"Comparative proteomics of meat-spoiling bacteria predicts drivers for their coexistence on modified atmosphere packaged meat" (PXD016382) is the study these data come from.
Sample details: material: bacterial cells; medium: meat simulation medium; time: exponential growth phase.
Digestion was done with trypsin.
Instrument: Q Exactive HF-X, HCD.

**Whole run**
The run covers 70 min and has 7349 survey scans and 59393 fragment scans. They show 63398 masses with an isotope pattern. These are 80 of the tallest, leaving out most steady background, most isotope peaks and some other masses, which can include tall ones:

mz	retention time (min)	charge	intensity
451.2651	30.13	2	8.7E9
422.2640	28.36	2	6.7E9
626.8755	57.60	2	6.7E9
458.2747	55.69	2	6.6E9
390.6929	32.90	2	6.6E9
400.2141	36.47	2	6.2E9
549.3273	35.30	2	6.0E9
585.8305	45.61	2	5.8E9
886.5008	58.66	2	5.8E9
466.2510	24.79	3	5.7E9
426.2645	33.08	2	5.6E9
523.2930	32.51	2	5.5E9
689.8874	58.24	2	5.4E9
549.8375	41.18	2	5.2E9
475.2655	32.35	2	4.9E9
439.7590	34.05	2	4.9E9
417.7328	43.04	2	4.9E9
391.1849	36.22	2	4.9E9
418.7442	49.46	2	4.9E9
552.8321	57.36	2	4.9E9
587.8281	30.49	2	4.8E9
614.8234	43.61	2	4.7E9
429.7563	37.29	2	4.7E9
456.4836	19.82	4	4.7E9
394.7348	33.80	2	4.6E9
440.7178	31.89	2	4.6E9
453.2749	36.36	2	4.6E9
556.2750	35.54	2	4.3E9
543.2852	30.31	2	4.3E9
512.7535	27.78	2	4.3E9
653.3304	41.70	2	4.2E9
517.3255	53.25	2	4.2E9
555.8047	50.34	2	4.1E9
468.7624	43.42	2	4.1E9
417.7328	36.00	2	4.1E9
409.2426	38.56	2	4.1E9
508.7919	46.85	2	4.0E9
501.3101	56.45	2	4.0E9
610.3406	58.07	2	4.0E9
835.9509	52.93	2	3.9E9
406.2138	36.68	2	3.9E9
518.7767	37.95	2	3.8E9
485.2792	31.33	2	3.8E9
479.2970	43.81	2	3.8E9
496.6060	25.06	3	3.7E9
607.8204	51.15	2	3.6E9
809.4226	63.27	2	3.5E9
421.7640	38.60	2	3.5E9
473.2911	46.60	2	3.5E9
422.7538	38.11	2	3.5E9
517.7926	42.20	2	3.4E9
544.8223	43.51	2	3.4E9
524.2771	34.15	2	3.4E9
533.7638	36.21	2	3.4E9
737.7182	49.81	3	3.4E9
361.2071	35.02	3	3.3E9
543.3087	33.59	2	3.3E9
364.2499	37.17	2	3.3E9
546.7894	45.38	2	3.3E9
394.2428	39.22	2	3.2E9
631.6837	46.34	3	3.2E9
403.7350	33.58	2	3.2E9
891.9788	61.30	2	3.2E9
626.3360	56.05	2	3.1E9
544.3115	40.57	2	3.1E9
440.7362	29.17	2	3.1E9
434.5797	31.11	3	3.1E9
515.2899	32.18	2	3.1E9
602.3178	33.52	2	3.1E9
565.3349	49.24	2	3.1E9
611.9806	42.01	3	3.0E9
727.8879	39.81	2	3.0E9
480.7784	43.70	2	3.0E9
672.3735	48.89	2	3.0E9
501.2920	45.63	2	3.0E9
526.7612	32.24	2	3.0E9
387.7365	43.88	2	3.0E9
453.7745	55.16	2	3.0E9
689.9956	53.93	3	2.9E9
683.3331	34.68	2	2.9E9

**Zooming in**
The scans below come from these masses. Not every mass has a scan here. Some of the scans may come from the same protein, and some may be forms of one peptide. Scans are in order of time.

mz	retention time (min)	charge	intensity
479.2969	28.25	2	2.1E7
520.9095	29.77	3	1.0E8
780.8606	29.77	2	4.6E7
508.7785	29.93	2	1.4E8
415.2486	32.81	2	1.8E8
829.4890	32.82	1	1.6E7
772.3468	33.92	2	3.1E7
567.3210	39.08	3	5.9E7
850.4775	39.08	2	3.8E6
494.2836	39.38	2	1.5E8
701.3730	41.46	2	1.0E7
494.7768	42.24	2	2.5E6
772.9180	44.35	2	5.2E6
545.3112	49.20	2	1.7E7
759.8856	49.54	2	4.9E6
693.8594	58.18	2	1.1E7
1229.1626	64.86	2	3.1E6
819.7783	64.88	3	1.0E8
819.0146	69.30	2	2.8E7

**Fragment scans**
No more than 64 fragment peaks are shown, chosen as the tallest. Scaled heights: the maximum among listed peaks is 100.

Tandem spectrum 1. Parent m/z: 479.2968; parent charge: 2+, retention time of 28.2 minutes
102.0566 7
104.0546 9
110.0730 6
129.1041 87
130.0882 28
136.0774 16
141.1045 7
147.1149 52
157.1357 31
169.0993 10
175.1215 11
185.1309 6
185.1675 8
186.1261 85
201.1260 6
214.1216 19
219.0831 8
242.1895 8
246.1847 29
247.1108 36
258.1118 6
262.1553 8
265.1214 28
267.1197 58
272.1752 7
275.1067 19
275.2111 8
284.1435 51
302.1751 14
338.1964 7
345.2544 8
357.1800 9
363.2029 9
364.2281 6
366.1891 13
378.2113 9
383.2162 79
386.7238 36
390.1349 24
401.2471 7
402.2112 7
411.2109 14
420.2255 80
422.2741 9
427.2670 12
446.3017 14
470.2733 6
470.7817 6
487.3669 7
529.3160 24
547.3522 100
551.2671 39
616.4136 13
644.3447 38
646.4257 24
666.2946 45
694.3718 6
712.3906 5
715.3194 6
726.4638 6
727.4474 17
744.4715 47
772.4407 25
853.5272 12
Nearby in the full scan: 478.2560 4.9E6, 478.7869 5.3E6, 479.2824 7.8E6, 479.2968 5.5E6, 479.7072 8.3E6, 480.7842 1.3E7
Candidate peptides:
#1 NVQEVLKK - 0.99
Source protein: D-3-phosphoglycerate dehydrogenase (KIJ12_08425, A0A9Q3XTQ0)
Labelled peaks:
ion	m/z
imm E	102.0566
y1-H2O+	129.1041
y1-NH3+	130.0882
y1+	147.1149
a2+	186.1261
b2+	214.1216
y2+	275.2111
int VQE	357.1800
y6-NH3++	364.2281
y7++	422.2741
p-NH3++	470.7817
y4+	487.3669
y5+	616.4136
y6-H2O+	726.4638
y6-NH3+	727.4474
y6+	744.4715

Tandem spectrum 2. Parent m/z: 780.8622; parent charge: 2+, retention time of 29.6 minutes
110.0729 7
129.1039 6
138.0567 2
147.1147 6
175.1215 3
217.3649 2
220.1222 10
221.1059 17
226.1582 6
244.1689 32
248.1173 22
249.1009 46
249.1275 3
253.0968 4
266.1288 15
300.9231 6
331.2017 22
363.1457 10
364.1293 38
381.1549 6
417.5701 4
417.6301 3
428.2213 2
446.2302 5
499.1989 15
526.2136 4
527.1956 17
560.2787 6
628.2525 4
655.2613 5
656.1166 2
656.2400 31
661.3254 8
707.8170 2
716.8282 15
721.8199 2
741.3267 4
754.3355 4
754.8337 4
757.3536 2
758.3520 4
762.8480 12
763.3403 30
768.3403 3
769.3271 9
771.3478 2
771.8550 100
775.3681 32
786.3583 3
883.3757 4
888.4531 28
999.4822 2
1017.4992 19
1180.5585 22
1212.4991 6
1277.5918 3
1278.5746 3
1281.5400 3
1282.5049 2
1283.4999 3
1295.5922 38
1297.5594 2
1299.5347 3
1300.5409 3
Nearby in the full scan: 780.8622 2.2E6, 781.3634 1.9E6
Candidate peptides:
#1 QHDYEINTNDSPK - 0.99
Source protein: D-3-phosphoglycerate dehydrogenase (KIJ12_08425, A0A9Q3XTQ0)
Labelled peaks:
ion	m/z
imm H	110.0729
y1-H2O+	129.1039
y1+	147.1147
y2-H2O+	226.1582
y2+	244.1689
b2-H2O+	248.1173
b2-NH3+	249.1009
int HD	253.0968
b2+	266.1288
y3+	331.2017
b3-H2O+	363.1457
b3-NH3+	364.1293
b3+	381.1549
y4-H2O+	428.2213
y4+	446.2302
b4-H2O+	526.2136
b4-NH3+	527.1956
y5+	560.2787
b5-H2O+	655.2613
b5-NH3+	656.2400
y6+	661.3254
y12++	716.8282
y7-H2O+	757.3536
a6+	758.3520
b6-H2O+	768.3403
b6-NH3+	769.3271
p-H2O++	771.8550
y7+	775.3681
b6+	786.3583
b7-NH3+	883.3757
y8+	888.4531
y9-H2O+	999.4822
y9+	1017.4992
y10+	1180.5585
b10-H2O+	1212.4991
y11-H2O+	1277.5918
y11-NH3+	1278.5746
y11+	1295.5922
b11-H2O+	1299.5347
b11-H2O+ M+1	1300.5409

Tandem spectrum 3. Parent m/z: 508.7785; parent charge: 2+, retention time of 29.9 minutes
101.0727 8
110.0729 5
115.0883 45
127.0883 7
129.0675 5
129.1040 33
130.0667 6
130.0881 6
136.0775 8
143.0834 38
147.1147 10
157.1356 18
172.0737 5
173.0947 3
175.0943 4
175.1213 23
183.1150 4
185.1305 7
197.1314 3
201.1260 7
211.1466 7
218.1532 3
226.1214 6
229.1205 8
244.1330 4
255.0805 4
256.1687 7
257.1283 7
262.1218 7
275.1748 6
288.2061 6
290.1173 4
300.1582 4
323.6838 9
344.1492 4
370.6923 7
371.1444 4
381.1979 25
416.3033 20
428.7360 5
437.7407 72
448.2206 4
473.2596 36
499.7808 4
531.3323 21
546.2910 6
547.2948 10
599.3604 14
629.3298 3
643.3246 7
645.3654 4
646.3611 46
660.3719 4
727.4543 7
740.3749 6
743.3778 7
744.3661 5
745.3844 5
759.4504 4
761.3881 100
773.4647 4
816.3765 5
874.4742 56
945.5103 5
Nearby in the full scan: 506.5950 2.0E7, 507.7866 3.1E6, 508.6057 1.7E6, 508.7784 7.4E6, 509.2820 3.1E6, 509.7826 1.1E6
Candidate peptides:
#1 AALDDDKLR - 0.99
Source protein: D-3-phosphoglycerate dehydrogenase (KIJ12_08425, A0A9Q3XTQ0)
Labelled peaks:
ion	m/z
a2+	115.0883
b2+	143.0834
int AL-CO	157.1356
y1+	175.1213
int AL	185.1305
int LD-CO	201.1260
int LD	229.1205
int DK	244.1330
b3+	256.1687
y2+	288.2061
int ALD	300.1582
y5++	323.6838
int LDD	344.1492
y6++	381.1979
y3+	416.3033
y7-H2O++	428.7360
y7++	437.7407
y8++	473.2596
y4+	531.3323
y5-NH3+	629.3298
y5+	646.3611
y6-H2O+	743.3778
y6-NH3+	744.3661
y6+	761.3881
y7+	874.4742
y8+	945.5103
Another precursor seems to contribute: AGQLVAAEAGK, charge 2, m/z 507.79; its peaks: b2+ 129.0675, y1+ 147.1147, b3+ 257.1283, y3+ 275.1748, y6+ 546.2910, y7+ 645.3654

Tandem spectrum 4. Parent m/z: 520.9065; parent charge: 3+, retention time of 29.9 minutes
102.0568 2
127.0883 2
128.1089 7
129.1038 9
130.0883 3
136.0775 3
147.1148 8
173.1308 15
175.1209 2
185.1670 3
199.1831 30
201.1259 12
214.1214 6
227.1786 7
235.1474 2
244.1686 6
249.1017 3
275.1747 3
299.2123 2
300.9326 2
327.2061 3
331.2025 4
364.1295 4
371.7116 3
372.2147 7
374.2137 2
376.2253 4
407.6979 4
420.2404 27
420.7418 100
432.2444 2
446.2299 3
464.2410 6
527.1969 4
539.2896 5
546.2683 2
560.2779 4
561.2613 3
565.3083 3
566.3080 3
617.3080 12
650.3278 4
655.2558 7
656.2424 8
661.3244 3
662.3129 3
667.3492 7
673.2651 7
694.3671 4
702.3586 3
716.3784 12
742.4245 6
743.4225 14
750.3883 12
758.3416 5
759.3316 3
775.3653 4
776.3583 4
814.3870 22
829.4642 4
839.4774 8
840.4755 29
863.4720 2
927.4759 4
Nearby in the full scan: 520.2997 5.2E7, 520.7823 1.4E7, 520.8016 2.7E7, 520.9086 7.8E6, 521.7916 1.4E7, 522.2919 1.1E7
Same neutral mass as scan 2, at another charge and at about the same time. Recurring here: scan 2's y1+, y2+, y3+, y4+, y5+, y6+ and y7+.
Candidate peptides:
#1 QHDYEINTNDSPK - 0.90
Source protein: D-3-phosphoglycerate dehydrogenase (KIJ12_08425, A0A9Q3XTQ0)
Labelled peaks:
ion	m/z
imm E	102.0568
y1-H2O+	129.1038
y1-NH3+	130.0883
imm Y	136.0775
y1+	147.1148
y2+	244.1686
b2-NH3+	249.1017
y3+	331.2025
b3-NH3+	364.1295
y4+	446.2299
b4-NH3+	527.1969
y5+	560.2779
b5-H2O+	655.2558
b5-NH3+	656.2424
y6+	661.3244
b5+	673.2651
y7-NH3+	758.3416
y7+	775.3653

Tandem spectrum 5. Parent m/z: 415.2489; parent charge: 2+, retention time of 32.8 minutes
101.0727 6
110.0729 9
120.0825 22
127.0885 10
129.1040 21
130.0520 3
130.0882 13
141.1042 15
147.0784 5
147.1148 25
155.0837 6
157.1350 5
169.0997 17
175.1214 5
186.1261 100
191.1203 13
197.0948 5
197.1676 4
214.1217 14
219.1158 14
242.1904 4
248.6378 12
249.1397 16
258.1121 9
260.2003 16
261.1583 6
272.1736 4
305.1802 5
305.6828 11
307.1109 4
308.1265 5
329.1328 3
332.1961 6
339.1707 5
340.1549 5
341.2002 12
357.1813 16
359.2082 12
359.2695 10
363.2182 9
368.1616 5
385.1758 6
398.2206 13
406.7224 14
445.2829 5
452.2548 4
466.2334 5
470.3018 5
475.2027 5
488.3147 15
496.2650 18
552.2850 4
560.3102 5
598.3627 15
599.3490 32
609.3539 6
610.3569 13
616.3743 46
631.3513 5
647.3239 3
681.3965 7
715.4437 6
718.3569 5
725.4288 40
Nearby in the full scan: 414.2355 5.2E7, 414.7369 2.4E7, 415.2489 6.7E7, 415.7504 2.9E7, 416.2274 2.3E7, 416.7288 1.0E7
Against scan 1, this peptide measures about 128.10 Da lighter. Recurring here: that scan's b2+ and y1+. Shifted by that mass: scan 1's y4+ to 359.2695 (y3+ here), y5+ to 488.3147 (y4+ here), y6+ to 616.3743 (y5+ here).
Candidate peptides:
#1 NVQEVLK - 0.99
Source protein: D-3-phosphoglycerate dehydrogenase (KIJ12_08425, A0A9Q3XTQ0)
Labelled peaks:
ion	m/z
imm Q	101.0727
y1-H2O+	129.1040
y1-NH3+	130.0882
y1+	147.1148
a2+	186.1261
b2-NH3+	197.0948
b2+	214.1217
y2-H2O+	242.1904
int QE	258.1121
y2+	260.2003
int VQE-H2O	339.1707
int VQE	357.1813
y3+	359.2695
y4-H2O+	470.3018
y4+	488.3147
b5-H2O+	552.2850
y5-H2O+	598.3627
y5-NH3+	599.3490
y5+	616.3743
y6+	715.4437

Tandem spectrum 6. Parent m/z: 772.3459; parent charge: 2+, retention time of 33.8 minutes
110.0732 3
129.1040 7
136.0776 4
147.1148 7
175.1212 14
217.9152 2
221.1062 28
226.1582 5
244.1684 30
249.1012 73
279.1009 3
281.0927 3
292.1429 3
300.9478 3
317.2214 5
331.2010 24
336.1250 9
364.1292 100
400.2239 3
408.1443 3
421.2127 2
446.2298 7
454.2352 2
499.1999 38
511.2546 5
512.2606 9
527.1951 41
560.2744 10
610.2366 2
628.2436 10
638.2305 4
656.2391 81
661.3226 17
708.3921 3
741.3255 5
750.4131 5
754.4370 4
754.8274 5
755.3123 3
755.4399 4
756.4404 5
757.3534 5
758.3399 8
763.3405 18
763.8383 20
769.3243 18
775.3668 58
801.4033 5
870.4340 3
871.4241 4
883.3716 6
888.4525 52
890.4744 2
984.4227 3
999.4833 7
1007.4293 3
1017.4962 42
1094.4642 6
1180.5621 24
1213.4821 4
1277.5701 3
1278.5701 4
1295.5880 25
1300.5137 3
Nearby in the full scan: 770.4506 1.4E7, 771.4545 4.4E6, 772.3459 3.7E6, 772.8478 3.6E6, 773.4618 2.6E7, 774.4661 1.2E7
Against scan 4, the neutral mass is about 17.02 Da lighter. Recurring here: that scan's y1+, y2+, y3+, y4+, y5+, y6+ and y7+. Moved by the same mass: scan 4's b5+ to 656.2391.
Candidate peptides:
#1 [Gln->pyro-Glu]-QHDYEINTNDSPK - 0.99
Source protein: D-3-phosphoglycerate dehydrogenase (KIJ12_08425, A0A9Q3XTQ0)
Labelled peaks:
ion	m/z
imm H	110.0732
y1-H2O+	129.1040
imm Y	136.0776
y1+	147.1148
a2+	221.1062
y2-H2O+	226.1582
y2+	244.1684
b2+	249.1012
int DY	279.1009
y3+	331.2010
b3+	364.1292
int DYE	408.1443
y4+	446.2298
a4+	499.1999
b4+	527.1951
y5+	560.2744
a5+	628.2436
b5-H2O+	638.2305
b5+	656.2391
y6+	661.3226
a6+	741.3255
y7-H2O+	757.3534
y7-NH3+	758.3399
p-H2O++	763.3405
p-NH3++	763.8383
b6+	769.3243
y7+	775.3668
y8-H2O+	870.4340
y8-NH3+	871.4241
b7+	883.3716
y8+	888.4525
b8+	984.4227
y9-H2O+	999.4833
y9+	1017.4962
y10+	1180.5621
b10+	1213.4821
y11-H2O+	1277.5701
y11-NH3+	1278.5701
y11+	1295.5880
b11+	1300.5137

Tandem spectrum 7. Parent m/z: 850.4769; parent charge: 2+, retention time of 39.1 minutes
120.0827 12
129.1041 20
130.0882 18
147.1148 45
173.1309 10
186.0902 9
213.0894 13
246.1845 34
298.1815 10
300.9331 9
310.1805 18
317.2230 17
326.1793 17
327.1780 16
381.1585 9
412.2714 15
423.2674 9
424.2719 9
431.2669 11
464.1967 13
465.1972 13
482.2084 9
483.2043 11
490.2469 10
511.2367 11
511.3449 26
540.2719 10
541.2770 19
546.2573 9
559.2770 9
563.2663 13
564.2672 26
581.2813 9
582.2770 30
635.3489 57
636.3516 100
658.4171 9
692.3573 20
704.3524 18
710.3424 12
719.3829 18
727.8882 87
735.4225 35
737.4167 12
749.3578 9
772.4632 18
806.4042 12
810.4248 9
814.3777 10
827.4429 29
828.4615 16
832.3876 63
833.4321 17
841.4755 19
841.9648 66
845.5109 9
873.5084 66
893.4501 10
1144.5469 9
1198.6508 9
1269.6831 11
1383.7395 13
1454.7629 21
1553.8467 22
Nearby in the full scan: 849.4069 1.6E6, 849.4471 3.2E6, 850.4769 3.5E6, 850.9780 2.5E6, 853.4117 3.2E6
Candidate peptides:
#1 RGVVVFNTPGGNANAVK - 0.99
Source protein: D-3-phosphoglycerate dehydrogenase (KIJ12_08425, A0A9Q3XTQ0)
Labelled peaks:
ion	m/z
imm F	120.0827
y1-H2O+	129.1041
y1-NH3+	130.0882
y1+	147.1148
int NA	186.0902
y2+	246.1845
y3+	317.2230
b4+	412.2714
y4+	431.2669
int PGGNAN	511.2367
b5+	511.3449
b13++	635.3489
b6+	658.4171
b14++	692.3573
b15-NH3++	719.3829
b15++	727.8882
b7+	772.4632
y9-NH3+	810.4248
y9+	827.4429
p-H2O++	841.4755
p-NH3++	841.9648
a8+	845.5109
b8+	873.5084
b12+	1198.6508
b13+	1269.6831
b14+	1383.7395
b15+	1454.7629
b16+	1553.8467

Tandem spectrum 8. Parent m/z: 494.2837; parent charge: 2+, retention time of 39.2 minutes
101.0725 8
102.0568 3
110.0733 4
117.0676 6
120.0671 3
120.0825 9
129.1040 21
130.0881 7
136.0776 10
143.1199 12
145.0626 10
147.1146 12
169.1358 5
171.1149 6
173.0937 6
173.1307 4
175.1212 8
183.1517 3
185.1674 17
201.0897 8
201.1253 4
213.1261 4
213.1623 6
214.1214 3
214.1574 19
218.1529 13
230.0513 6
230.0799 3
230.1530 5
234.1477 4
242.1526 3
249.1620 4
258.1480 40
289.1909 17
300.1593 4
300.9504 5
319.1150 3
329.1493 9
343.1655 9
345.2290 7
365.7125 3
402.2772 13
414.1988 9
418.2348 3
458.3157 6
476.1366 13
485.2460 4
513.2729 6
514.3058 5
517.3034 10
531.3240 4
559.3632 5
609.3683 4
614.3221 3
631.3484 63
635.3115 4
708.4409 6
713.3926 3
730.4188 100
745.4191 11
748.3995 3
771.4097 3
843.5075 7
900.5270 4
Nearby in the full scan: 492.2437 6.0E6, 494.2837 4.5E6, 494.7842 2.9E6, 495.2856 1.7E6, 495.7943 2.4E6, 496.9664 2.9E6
Candidate peptides:
#1 SGIVNDLAAK - 0.99
Source protein: D-3-phosphoglycerate dehydrogenase (KIJ12_08425, A0A9Q3XTQ0)
Labelled peaks:
ion	m/z
a2+	117.0676
y1-H2O+	129.1040
y1-NH3+	130.0881
int GI-CO	143.1199
b2+	145.0626
y1+	147.1146
int GI	171.1149
int IV-CO	185.1674
y2-NH3+	201.1253
int IV	213.1623
int VN	214.1214
y2+	218.1529
int ND	230.0799
a3+	230.1530
b3+	258.1480
y3+	289.1909
int DLA	300.1593
int VND	329.1493
int NDL	343.1655
y7++	365.7125
y4+	402.2772
y5+	517.3034
y6-NH3+	614.3221
y6+	631.3484
y7-NH3+	713.3926
y7+	730.4188
y8+	843.5075
y9+	900.5270

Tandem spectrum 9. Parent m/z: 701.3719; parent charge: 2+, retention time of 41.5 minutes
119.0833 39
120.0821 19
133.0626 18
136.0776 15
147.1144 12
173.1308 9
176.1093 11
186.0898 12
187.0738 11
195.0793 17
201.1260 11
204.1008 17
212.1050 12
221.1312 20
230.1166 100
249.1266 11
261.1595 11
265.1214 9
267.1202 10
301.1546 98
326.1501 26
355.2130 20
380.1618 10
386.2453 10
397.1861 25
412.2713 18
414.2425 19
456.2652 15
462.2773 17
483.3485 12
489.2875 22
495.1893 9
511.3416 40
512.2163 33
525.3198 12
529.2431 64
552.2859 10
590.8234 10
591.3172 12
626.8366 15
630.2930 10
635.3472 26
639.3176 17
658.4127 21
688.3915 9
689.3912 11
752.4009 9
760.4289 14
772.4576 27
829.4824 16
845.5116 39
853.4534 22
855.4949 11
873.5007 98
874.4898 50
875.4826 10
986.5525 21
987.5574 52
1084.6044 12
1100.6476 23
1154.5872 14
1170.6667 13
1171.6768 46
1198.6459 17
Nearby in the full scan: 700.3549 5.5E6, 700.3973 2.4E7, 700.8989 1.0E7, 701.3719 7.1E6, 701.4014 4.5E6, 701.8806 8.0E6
Compared with scan 7, the neutral mass is about 298.21 Da lighter. Recurring here: scan 7's b4+, b5+, b6+, b7+, b8+, b12+ and b13++. Shifted by that mass: that scan's y4+ to 133.0626 (y1+ here), y9+ to 529.2431 (y6+ here).
Candidate peptides:
#1 RGVVVFNTPGGNAN - 0.99
Source protein: D-3-phosphoglycerate dehydrogenase (KIJ12_08425, A0A9Q3XTQ0)
Labelled peaks:
ion	m/z
imm F	120.0821
y1+	133.0626
y2-H2O+	186.0898
y2-NH3+	187.0738
y2+	204.1008
int PGG	212.1050
int PGGN	326.1501
int PGGNA	397.1861
b4+	412.2713
a5+	483.3485
b5+	511.3416
y6-NH3+	512.2163
y6+	529.2431
b12-H2O++	590.8234
b12-NH3++	591.3172
b13-NH3++	626.8366
y7+	630.2930
b13++	635.3472
b6+	658.4127
b7+	772.4576
a8+	845.5116
b8-H2O+	855.4949
b8+	873.5007
b11+	1084.6044
b12+	1198.6459

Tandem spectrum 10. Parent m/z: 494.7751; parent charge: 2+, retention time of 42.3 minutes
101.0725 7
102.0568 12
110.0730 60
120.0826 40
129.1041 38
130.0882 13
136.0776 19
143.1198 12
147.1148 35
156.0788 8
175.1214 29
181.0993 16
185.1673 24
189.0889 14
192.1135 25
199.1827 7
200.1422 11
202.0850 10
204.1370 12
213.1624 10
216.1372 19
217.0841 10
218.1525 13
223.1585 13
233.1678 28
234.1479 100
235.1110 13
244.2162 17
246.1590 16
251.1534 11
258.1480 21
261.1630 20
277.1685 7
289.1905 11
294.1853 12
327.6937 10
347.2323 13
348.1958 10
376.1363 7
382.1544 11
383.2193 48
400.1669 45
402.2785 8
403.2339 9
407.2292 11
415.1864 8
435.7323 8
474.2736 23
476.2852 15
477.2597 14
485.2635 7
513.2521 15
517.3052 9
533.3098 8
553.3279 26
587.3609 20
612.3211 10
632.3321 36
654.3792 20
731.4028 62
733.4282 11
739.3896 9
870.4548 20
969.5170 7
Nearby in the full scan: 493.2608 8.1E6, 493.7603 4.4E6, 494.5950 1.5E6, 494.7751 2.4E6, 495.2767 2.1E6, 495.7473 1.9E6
Compared with scan 8, the neutral mass is about 0.98 Da heavier. Recurring here: that scan's b3+, y1+, y2+, y3+, y4+ and y5+. Moved by the same mass: scan 8's y6+ to 632.3321, y7+ to 731.4028.
Candidate peptides:
#1 SGIVN[Deamidated]DLAAK - 0.99
Source protein: D-3-phosphoglycerate dehydrogenase (KIJ12_08425, A0A9Q3XTQ0)
Labelled peaks:
ion	m/z
y1-H2O+	129.1041
y1-NH3+	130.0882
y1+	147.1148
y2-H2O+	200.1422
y2+	218.1525
b3+	258.1480
y3+	289.1905
y4+	402.2785
y5+	517.3052
y6+	632.3321
y7+	731.4028

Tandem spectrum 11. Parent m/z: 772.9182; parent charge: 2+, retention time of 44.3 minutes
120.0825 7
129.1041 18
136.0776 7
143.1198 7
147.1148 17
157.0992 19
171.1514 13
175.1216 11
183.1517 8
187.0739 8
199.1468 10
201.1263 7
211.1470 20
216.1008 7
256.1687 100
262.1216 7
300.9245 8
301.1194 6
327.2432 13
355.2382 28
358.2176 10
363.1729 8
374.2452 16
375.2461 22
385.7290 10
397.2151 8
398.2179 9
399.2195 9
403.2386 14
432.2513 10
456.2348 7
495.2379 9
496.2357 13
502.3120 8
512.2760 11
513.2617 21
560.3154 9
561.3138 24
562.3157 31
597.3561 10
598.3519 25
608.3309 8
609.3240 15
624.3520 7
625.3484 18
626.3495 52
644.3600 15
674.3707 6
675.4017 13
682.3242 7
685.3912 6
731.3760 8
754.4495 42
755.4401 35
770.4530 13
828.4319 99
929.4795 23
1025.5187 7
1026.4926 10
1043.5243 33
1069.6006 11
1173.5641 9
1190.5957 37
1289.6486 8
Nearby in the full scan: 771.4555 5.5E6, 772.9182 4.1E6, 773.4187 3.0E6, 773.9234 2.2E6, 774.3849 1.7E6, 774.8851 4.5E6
Candidate peptides:
#1 GVVVFNTPGGNAN[Deamidated]AVK - 0.85
#2 GVVVFNTPGGN[Deamidated]ANAVK - 0.05
Source protein: D-3-phosphoglycerate dehydrogenase (KIJ12_08425, A0A9Q3XTQ0)
Labelled peaks for the first candidate:
ion	m/z
imm F	120.0825
a2+	129.1041
y1+	147.1148
b2+	157.0992
int VV-CO	171.1514
int AN[Deamidated]	187.0739
int VV	199.1468
int NT	216.1008
b3+	256.1687
int FN	262.1216
int NAN[Deamidated]	301.1194
a4+	327.2432
b4+	355.2382
int FNT	363.1729
y4+	432.2513
y10-H2O++	456.2348
b5+	502.3120
y11-H2O++	513.2617
y8+	731.3760
y9+	828.4319
y10+	929.4795
b11-NH3+	1025.5187
y11-NH3+	1026.4926
y11+	1043.5243
y12-NH3+	1173.5641
y12+	1190.5957

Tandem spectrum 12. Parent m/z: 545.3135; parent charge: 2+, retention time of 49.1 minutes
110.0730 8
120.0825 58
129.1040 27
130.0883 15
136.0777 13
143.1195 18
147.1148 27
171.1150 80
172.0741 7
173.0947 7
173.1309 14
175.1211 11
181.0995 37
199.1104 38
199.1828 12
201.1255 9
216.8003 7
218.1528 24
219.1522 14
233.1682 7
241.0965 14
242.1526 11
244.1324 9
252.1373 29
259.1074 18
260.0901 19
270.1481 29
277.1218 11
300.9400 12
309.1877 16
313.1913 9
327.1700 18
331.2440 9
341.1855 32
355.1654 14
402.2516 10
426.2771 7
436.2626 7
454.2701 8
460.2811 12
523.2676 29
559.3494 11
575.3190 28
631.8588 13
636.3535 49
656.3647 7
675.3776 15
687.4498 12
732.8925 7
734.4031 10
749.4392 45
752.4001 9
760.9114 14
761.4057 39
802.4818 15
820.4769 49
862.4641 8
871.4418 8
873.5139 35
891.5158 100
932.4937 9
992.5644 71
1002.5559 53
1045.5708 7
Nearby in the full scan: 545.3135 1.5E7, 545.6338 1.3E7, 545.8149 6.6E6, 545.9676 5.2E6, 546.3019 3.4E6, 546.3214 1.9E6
Candidate peptides:
#1 PTAALLNFSR - 0.99
Source protein: D-3-phosphoglycerate dehydrogenase (KIJ12_08425, A0A9Q3XTQ0)
Labelled peaks:
ion	m/z
imm F	120.0825
a2+	171.1150
int TA	173.0947
y1+	175.1211
b2-H2O+	181.0995
b2+	199.1104
a3+	242.1526
int TAA	244.1324
b3-H2O+	252.1373
b3+	270.1481
a4+	313.1913
b4+	341.1855
a5+	426.2771
b5-H2O+	436.2626
b5+	454.2701
y4+	523.2676
y5+	636.3535
y6+	749.4392
y7+	820.4769
y8+	891.5158
y9+	992.5644

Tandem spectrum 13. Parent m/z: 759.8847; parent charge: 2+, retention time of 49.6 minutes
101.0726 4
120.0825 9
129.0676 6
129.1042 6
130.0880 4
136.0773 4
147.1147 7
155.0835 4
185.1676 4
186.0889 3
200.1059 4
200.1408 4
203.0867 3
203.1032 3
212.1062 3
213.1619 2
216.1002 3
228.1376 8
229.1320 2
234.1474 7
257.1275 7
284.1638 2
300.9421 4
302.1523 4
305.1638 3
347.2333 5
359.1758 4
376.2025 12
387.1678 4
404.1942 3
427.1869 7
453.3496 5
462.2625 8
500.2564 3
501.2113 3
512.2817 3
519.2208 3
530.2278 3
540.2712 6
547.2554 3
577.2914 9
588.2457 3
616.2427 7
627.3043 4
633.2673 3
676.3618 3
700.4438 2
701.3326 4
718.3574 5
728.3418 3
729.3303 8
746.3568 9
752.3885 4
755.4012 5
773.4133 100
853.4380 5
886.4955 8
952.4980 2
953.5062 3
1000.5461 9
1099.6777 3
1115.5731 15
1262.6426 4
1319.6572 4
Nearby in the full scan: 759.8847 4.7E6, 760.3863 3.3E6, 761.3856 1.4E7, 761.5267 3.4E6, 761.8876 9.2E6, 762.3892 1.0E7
Candidate peptides:
#1 AGAGFN[Deamidated]NIPVDDLSK - 0.99
Source protein: D-3-phosphoglycerate dehydrogenase (KIJ12_08425, A0A9Q3XTQ0)
Labelled peaks:
ion	m/z
a2+	101.0726
imm F	120.0825
b2+	129.0676
y1-H2O+	129.1042
y1-NH3+	130.0880
y1+	147.1147
int GAG	186.0889
b3+	200.1059
int NI-CO	200.1408
int NI	228.1376
a4+	229.1320
y2+	234.1474
b4+	257.1275
y3+	347.2333
a5+	376.2025
b5+	404.1942
int PVDD	427.1869
y4+	462.2625
b6-H2O+	501.2113
b6+	519.2208
int PVDDL	540.2712
y5+	577.2914
b7-NH3+	616.2427
int PVDDLS	627.3043
b7+	633.2673
y6+	676.3618
a8+	718.3574
b8-H2O+	728.3418
b8-NH3+	729.3303
b8+	746.3568
y7-H2O+	755.4012
y7+	773.4133
y8+	886.4955
y9+	1000.5461
y10+	1115.5731
y11+	1262.6426
y12+	1319.6572

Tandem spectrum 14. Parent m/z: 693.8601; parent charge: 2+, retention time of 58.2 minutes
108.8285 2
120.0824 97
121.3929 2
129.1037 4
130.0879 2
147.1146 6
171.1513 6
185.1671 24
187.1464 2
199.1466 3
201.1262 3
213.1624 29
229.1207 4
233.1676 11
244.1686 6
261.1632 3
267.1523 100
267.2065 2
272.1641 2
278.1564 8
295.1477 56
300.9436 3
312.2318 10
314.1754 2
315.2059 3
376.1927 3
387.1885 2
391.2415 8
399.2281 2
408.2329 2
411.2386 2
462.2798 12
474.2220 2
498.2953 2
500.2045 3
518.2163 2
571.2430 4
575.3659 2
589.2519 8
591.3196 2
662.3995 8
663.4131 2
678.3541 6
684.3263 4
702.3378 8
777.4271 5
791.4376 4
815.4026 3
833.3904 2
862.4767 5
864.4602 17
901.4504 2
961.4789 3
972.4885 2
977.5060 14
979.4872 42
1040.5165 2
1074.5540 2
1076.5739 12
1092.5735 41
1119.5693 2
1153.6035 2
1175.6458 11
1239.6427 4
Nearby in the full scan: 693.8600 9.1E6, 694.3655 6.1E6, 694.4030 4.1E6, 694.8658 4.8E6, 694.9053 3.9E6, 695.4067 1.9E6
Candidate peptides:
#1 FFIDSDSIALMK - 0.99
Source protein: D-3-phosphoglycerate dehydrogenase (KIJ12_08425, A0A9Q3XTQ0)
Labelled peaks:
ion	m/z
imm F	120.0824
y1-H2O+	129.1037
y1-NH3+	130.0879
y1+	147.1146
int SI	201.1262
int ID	229.1207
int FI-CO	233.1676
int FI	261.1632
a2+	267.1523
int SIA	272.1641
y2+	278.1564
b2+	295.1477
int FID	376.1927
y3+	391.2415
b3+	408.2329
y4+	462.2798
y5+	575.3659
y6+	662.3995
y7+	777.4271
y8+	864.4602
y9-H2O+	961.4789
y9+	979.4872
y10-H2O+	1074.5540
y10+	1092.5735
y11+	1239.6427

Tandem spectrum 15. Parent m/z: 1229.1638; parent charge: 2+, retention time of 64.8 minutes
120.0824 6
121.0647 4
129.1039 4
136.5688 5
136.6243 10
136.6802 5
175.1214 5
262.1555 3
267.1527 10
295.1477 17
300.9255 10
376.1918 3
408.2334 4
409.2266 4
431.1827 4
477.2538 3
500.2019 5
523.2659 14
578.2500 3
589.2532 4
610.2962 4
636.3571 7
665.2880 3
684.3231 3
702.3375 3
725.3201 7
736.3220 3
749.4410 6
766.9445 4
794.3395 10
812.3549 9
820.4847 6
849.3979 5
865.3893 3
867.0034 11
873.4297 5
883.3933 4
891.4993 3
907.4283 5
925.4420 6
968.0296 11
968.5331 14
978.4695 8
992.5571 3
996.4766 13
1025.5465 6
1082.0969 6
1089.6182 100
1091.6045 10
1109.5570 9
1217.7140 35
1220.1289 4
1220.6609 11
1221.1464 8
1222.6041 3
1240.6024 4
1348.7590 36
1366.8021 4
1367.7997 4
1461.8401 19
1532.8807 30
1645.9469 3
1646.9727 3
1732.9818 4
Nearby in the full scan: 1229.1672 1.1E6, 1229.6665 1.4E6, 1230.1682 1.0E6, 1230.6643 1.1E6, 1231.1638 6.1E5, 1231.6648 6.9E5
Compared with scan 14, this peptide measures about 1070.61 Da heavier. The peaks in common include that scan's b2+ and b3+. Moved by the same mass: scan 14's y1+ to 1217.7140 (y11+ here), y2+ to 1348.7590 (y12+ here), y3+ to 1461.8401 (y13+ here), y4+ to 1532.8807 (y14+ here), y5+ to 1645.9469 (y15+ here).
Candidate peptides:
#1 FFIDSDSIALMKPTAALLNFSR - 0.99
Source protein: D-3-phosphoglycerate dehydrogenase (KIJ12_08425, A0A9Q3XTQ0)
Labelled peaks:
ion	m/z
imm F	120.0824
y1+	175.1214
y2+	262.1555
a2+	267.1527
b2+	295.1477
int FID	376.1918
b3+	408.2334
y3+	409.2266
int IDSD	431.1827
y4+	523.2659
b5+	610.2962
y5+	636.3571
b6+	725.3201
y6+	749.4410
y14++	766.9445
b7-H2O+	794.3395
b7+	812.3549
y7+	820.4847
y16++	867.0034
b8-H2O+	907.4283
b8+	925.4420
b18++	968.0296
b18++ M+1	968.5331
b9-H2O+	978.4695
y9+	992.5571
b9+	996.4766
y19++	1025.5465
y20++	1082.0969
y10+	1089.6182
b10+	1109.5570
y11+	1217.7140
p-NH3++	1220.6609
b11-H2O+	1222.6041
b11+	1240.6024
y12+	1348.7590
y13+	1461.8401
y14+	1532.8807
y15+	1645.9469
y16+	1732.9818

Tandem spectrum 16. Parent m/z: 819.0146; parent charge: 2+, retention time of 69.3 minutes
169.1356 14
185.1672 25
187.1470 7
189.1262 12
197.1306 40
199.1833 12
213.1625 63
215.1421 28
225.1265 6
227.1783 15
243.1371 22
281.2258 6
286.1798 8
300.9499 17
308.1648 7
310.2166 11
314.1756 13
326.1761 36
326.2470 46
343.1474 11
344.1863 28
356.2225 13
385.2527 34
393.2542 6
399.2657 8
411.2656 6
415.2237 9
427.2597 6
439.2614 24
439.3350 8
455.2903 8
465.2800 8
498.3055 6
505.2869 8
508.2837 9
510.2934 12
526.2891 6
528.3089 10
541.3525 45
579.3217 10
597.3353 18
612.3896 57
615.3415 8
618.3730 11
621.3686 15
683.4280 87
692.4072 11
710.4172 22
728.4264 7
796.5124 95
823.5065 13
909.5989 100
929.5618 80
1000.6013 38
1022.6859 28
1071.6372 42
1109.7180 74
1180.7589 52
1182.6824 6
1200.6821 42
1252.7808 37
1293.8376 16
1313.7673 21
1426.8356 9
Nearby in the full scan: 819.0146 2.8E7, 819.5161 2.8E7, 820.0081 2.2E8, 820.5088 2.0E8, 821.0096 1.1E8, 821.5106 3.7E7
Candidate peptides:
#1 ELTLASLILAARPVIG - 0.99
Source protein: D-3-phosphoglycerate dehydrogenase (KIJ12_08425, A0A9Q3XTQ0)
Labelled peaks:
ion	m/z
int PV-CO	169.1356
int VI-CO	185.1672
y2+	189.1262
int PV	197.1306
int LI-CO	199.1833
int VI	213.1625
a2+	215.1421
b2-H2O+	225.1265
int LI	227.1783
b2+	243.1371
int TLA	286.1798
int PVI	310.2166
b3-H2O+	326.1761
b3+	344.1863
y4+	385.2527
int LTLA	399.2657
b4-H2O+	439.2614
b5-H2O+	510.2934
b5+	528.3089
y5+	541.3525
b6-H2O+	597.3353
y6+	612.3896
b6+	615.3415
b12-NH3++	618.3730
y7+	683.4280
b7-H2O+	710.4172
b7+	728.4264
y8+	796.5124
b8-H2O+	823.5065
y9+	909.5989
y10+	1022.6859
y11+	1109.7180
y12+	1180.7589
b12+	1252.7808
y13+	1293.8376

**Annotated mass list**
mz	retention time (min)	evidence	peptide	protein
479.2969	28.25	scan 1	NVQEVLKK	D-3-phosphoglycerate dehydrogenase (A0A9Q3XTQ0)
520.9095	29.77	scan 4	QHDYEINTNDSPK	D-3-phosphoglycerate dehydrogenase (A0A9Q3XTQ0)
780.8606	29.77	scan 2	QHDYEINTNDSPK	D-3-phosphoglycerate dehydrogenase (A0A9Q3XTQ0)
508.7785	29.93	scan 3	AALDDDKLR	D-3-phosphoglycerate dehydrogenase (A0A9Q3XTQ0)
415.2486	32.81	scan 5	NVQEVLK	D-3-phosphoglycerate dehydrogenase (A0A9Q3XTQ0)
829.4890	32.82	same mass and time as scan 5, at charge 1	NVQEVLK	D-3-phosphoglycerate dehydrogenase (A0A9Q3XTQ0)
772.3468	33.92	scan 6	[Gln->pyro-Glu]-QHDYEINTNDSPK	D-3-phosphoglycerate dehydrogenase (A0A9Q3XTQ0)
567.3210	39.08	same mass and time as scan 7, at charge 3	RGVVVFNTPGGNANAVK	D-3-phosphoglycerate dehydrogenase (A0A9Q3XTQ0)
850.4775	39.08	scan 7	RGVVVFNTPGGNANAVK	D-3-phosphoglycerate dehydrogenase (A0A9Q3XTQ0)
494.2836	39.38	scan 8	SGIVNDLAAK	D-3-phosphoglycerate dehydrogenase (A0A9Q3XTQ0)
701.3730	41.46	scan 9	RGVVVFNTPGGNAN	D-3-phosphoglycerate dehydrogenase (A0A9Q3XTQ0)
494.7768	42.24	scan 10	SGIVN[Deamidated]DLAAK	D-3-phosphoglycerate dehydrogenase (A0A9Q3XTQ0)
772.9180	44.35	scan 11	GVVVFNTPGGNAN[Deamidated]AVK (site uncertain)	D-3-phosphoglycerate dehydrogenase (A0A9Q3XTQ0)
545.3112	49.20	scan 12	PTAALLNFSR	D-3-phosphoglycerate dehydrogenase (A0A9Q3XTQ0)
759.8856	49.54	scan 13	AGAGFN[Deamidated]NIPVDDLSK	D-3-phosphoglycerate dehydrogenase (A0A9Q3XTQ0)
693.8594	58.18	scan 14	FFIDSDSIALMK	D-3-phosphoglycerate dehydrogenase (A0A9Q3XTQ0)
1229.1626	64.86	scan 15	FFIDSDSIALMKPTAALLNFSR	D-3-phosphoglycerate dehydrogenase (A0A9Q3XTQ0)
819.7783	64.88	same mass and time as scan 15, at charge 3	FFIDSDSIALMKPTAALLNFSR	D-3-phosphoglycerate dehydrogenase (A0A9Q3XTQ0)
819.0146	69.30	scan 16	ELTLASLILAARPVIG	D-3-phosphoglycerate dehydrogenase (A0A9Q3XTQ0)

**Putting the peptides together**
- Scans 1, 2, 3, 4, 5, 6, 7, 8, 9, 10, 11, 12, 13, 14, 15 and 16: 13 peptides of D-3-phosphoglycerate dehydrogenase (KIJ12_08425, A0A9Q3XTQ0). These scans cover residues 20-32, 56-103, 184-191 and 207-247 of its 392 residues.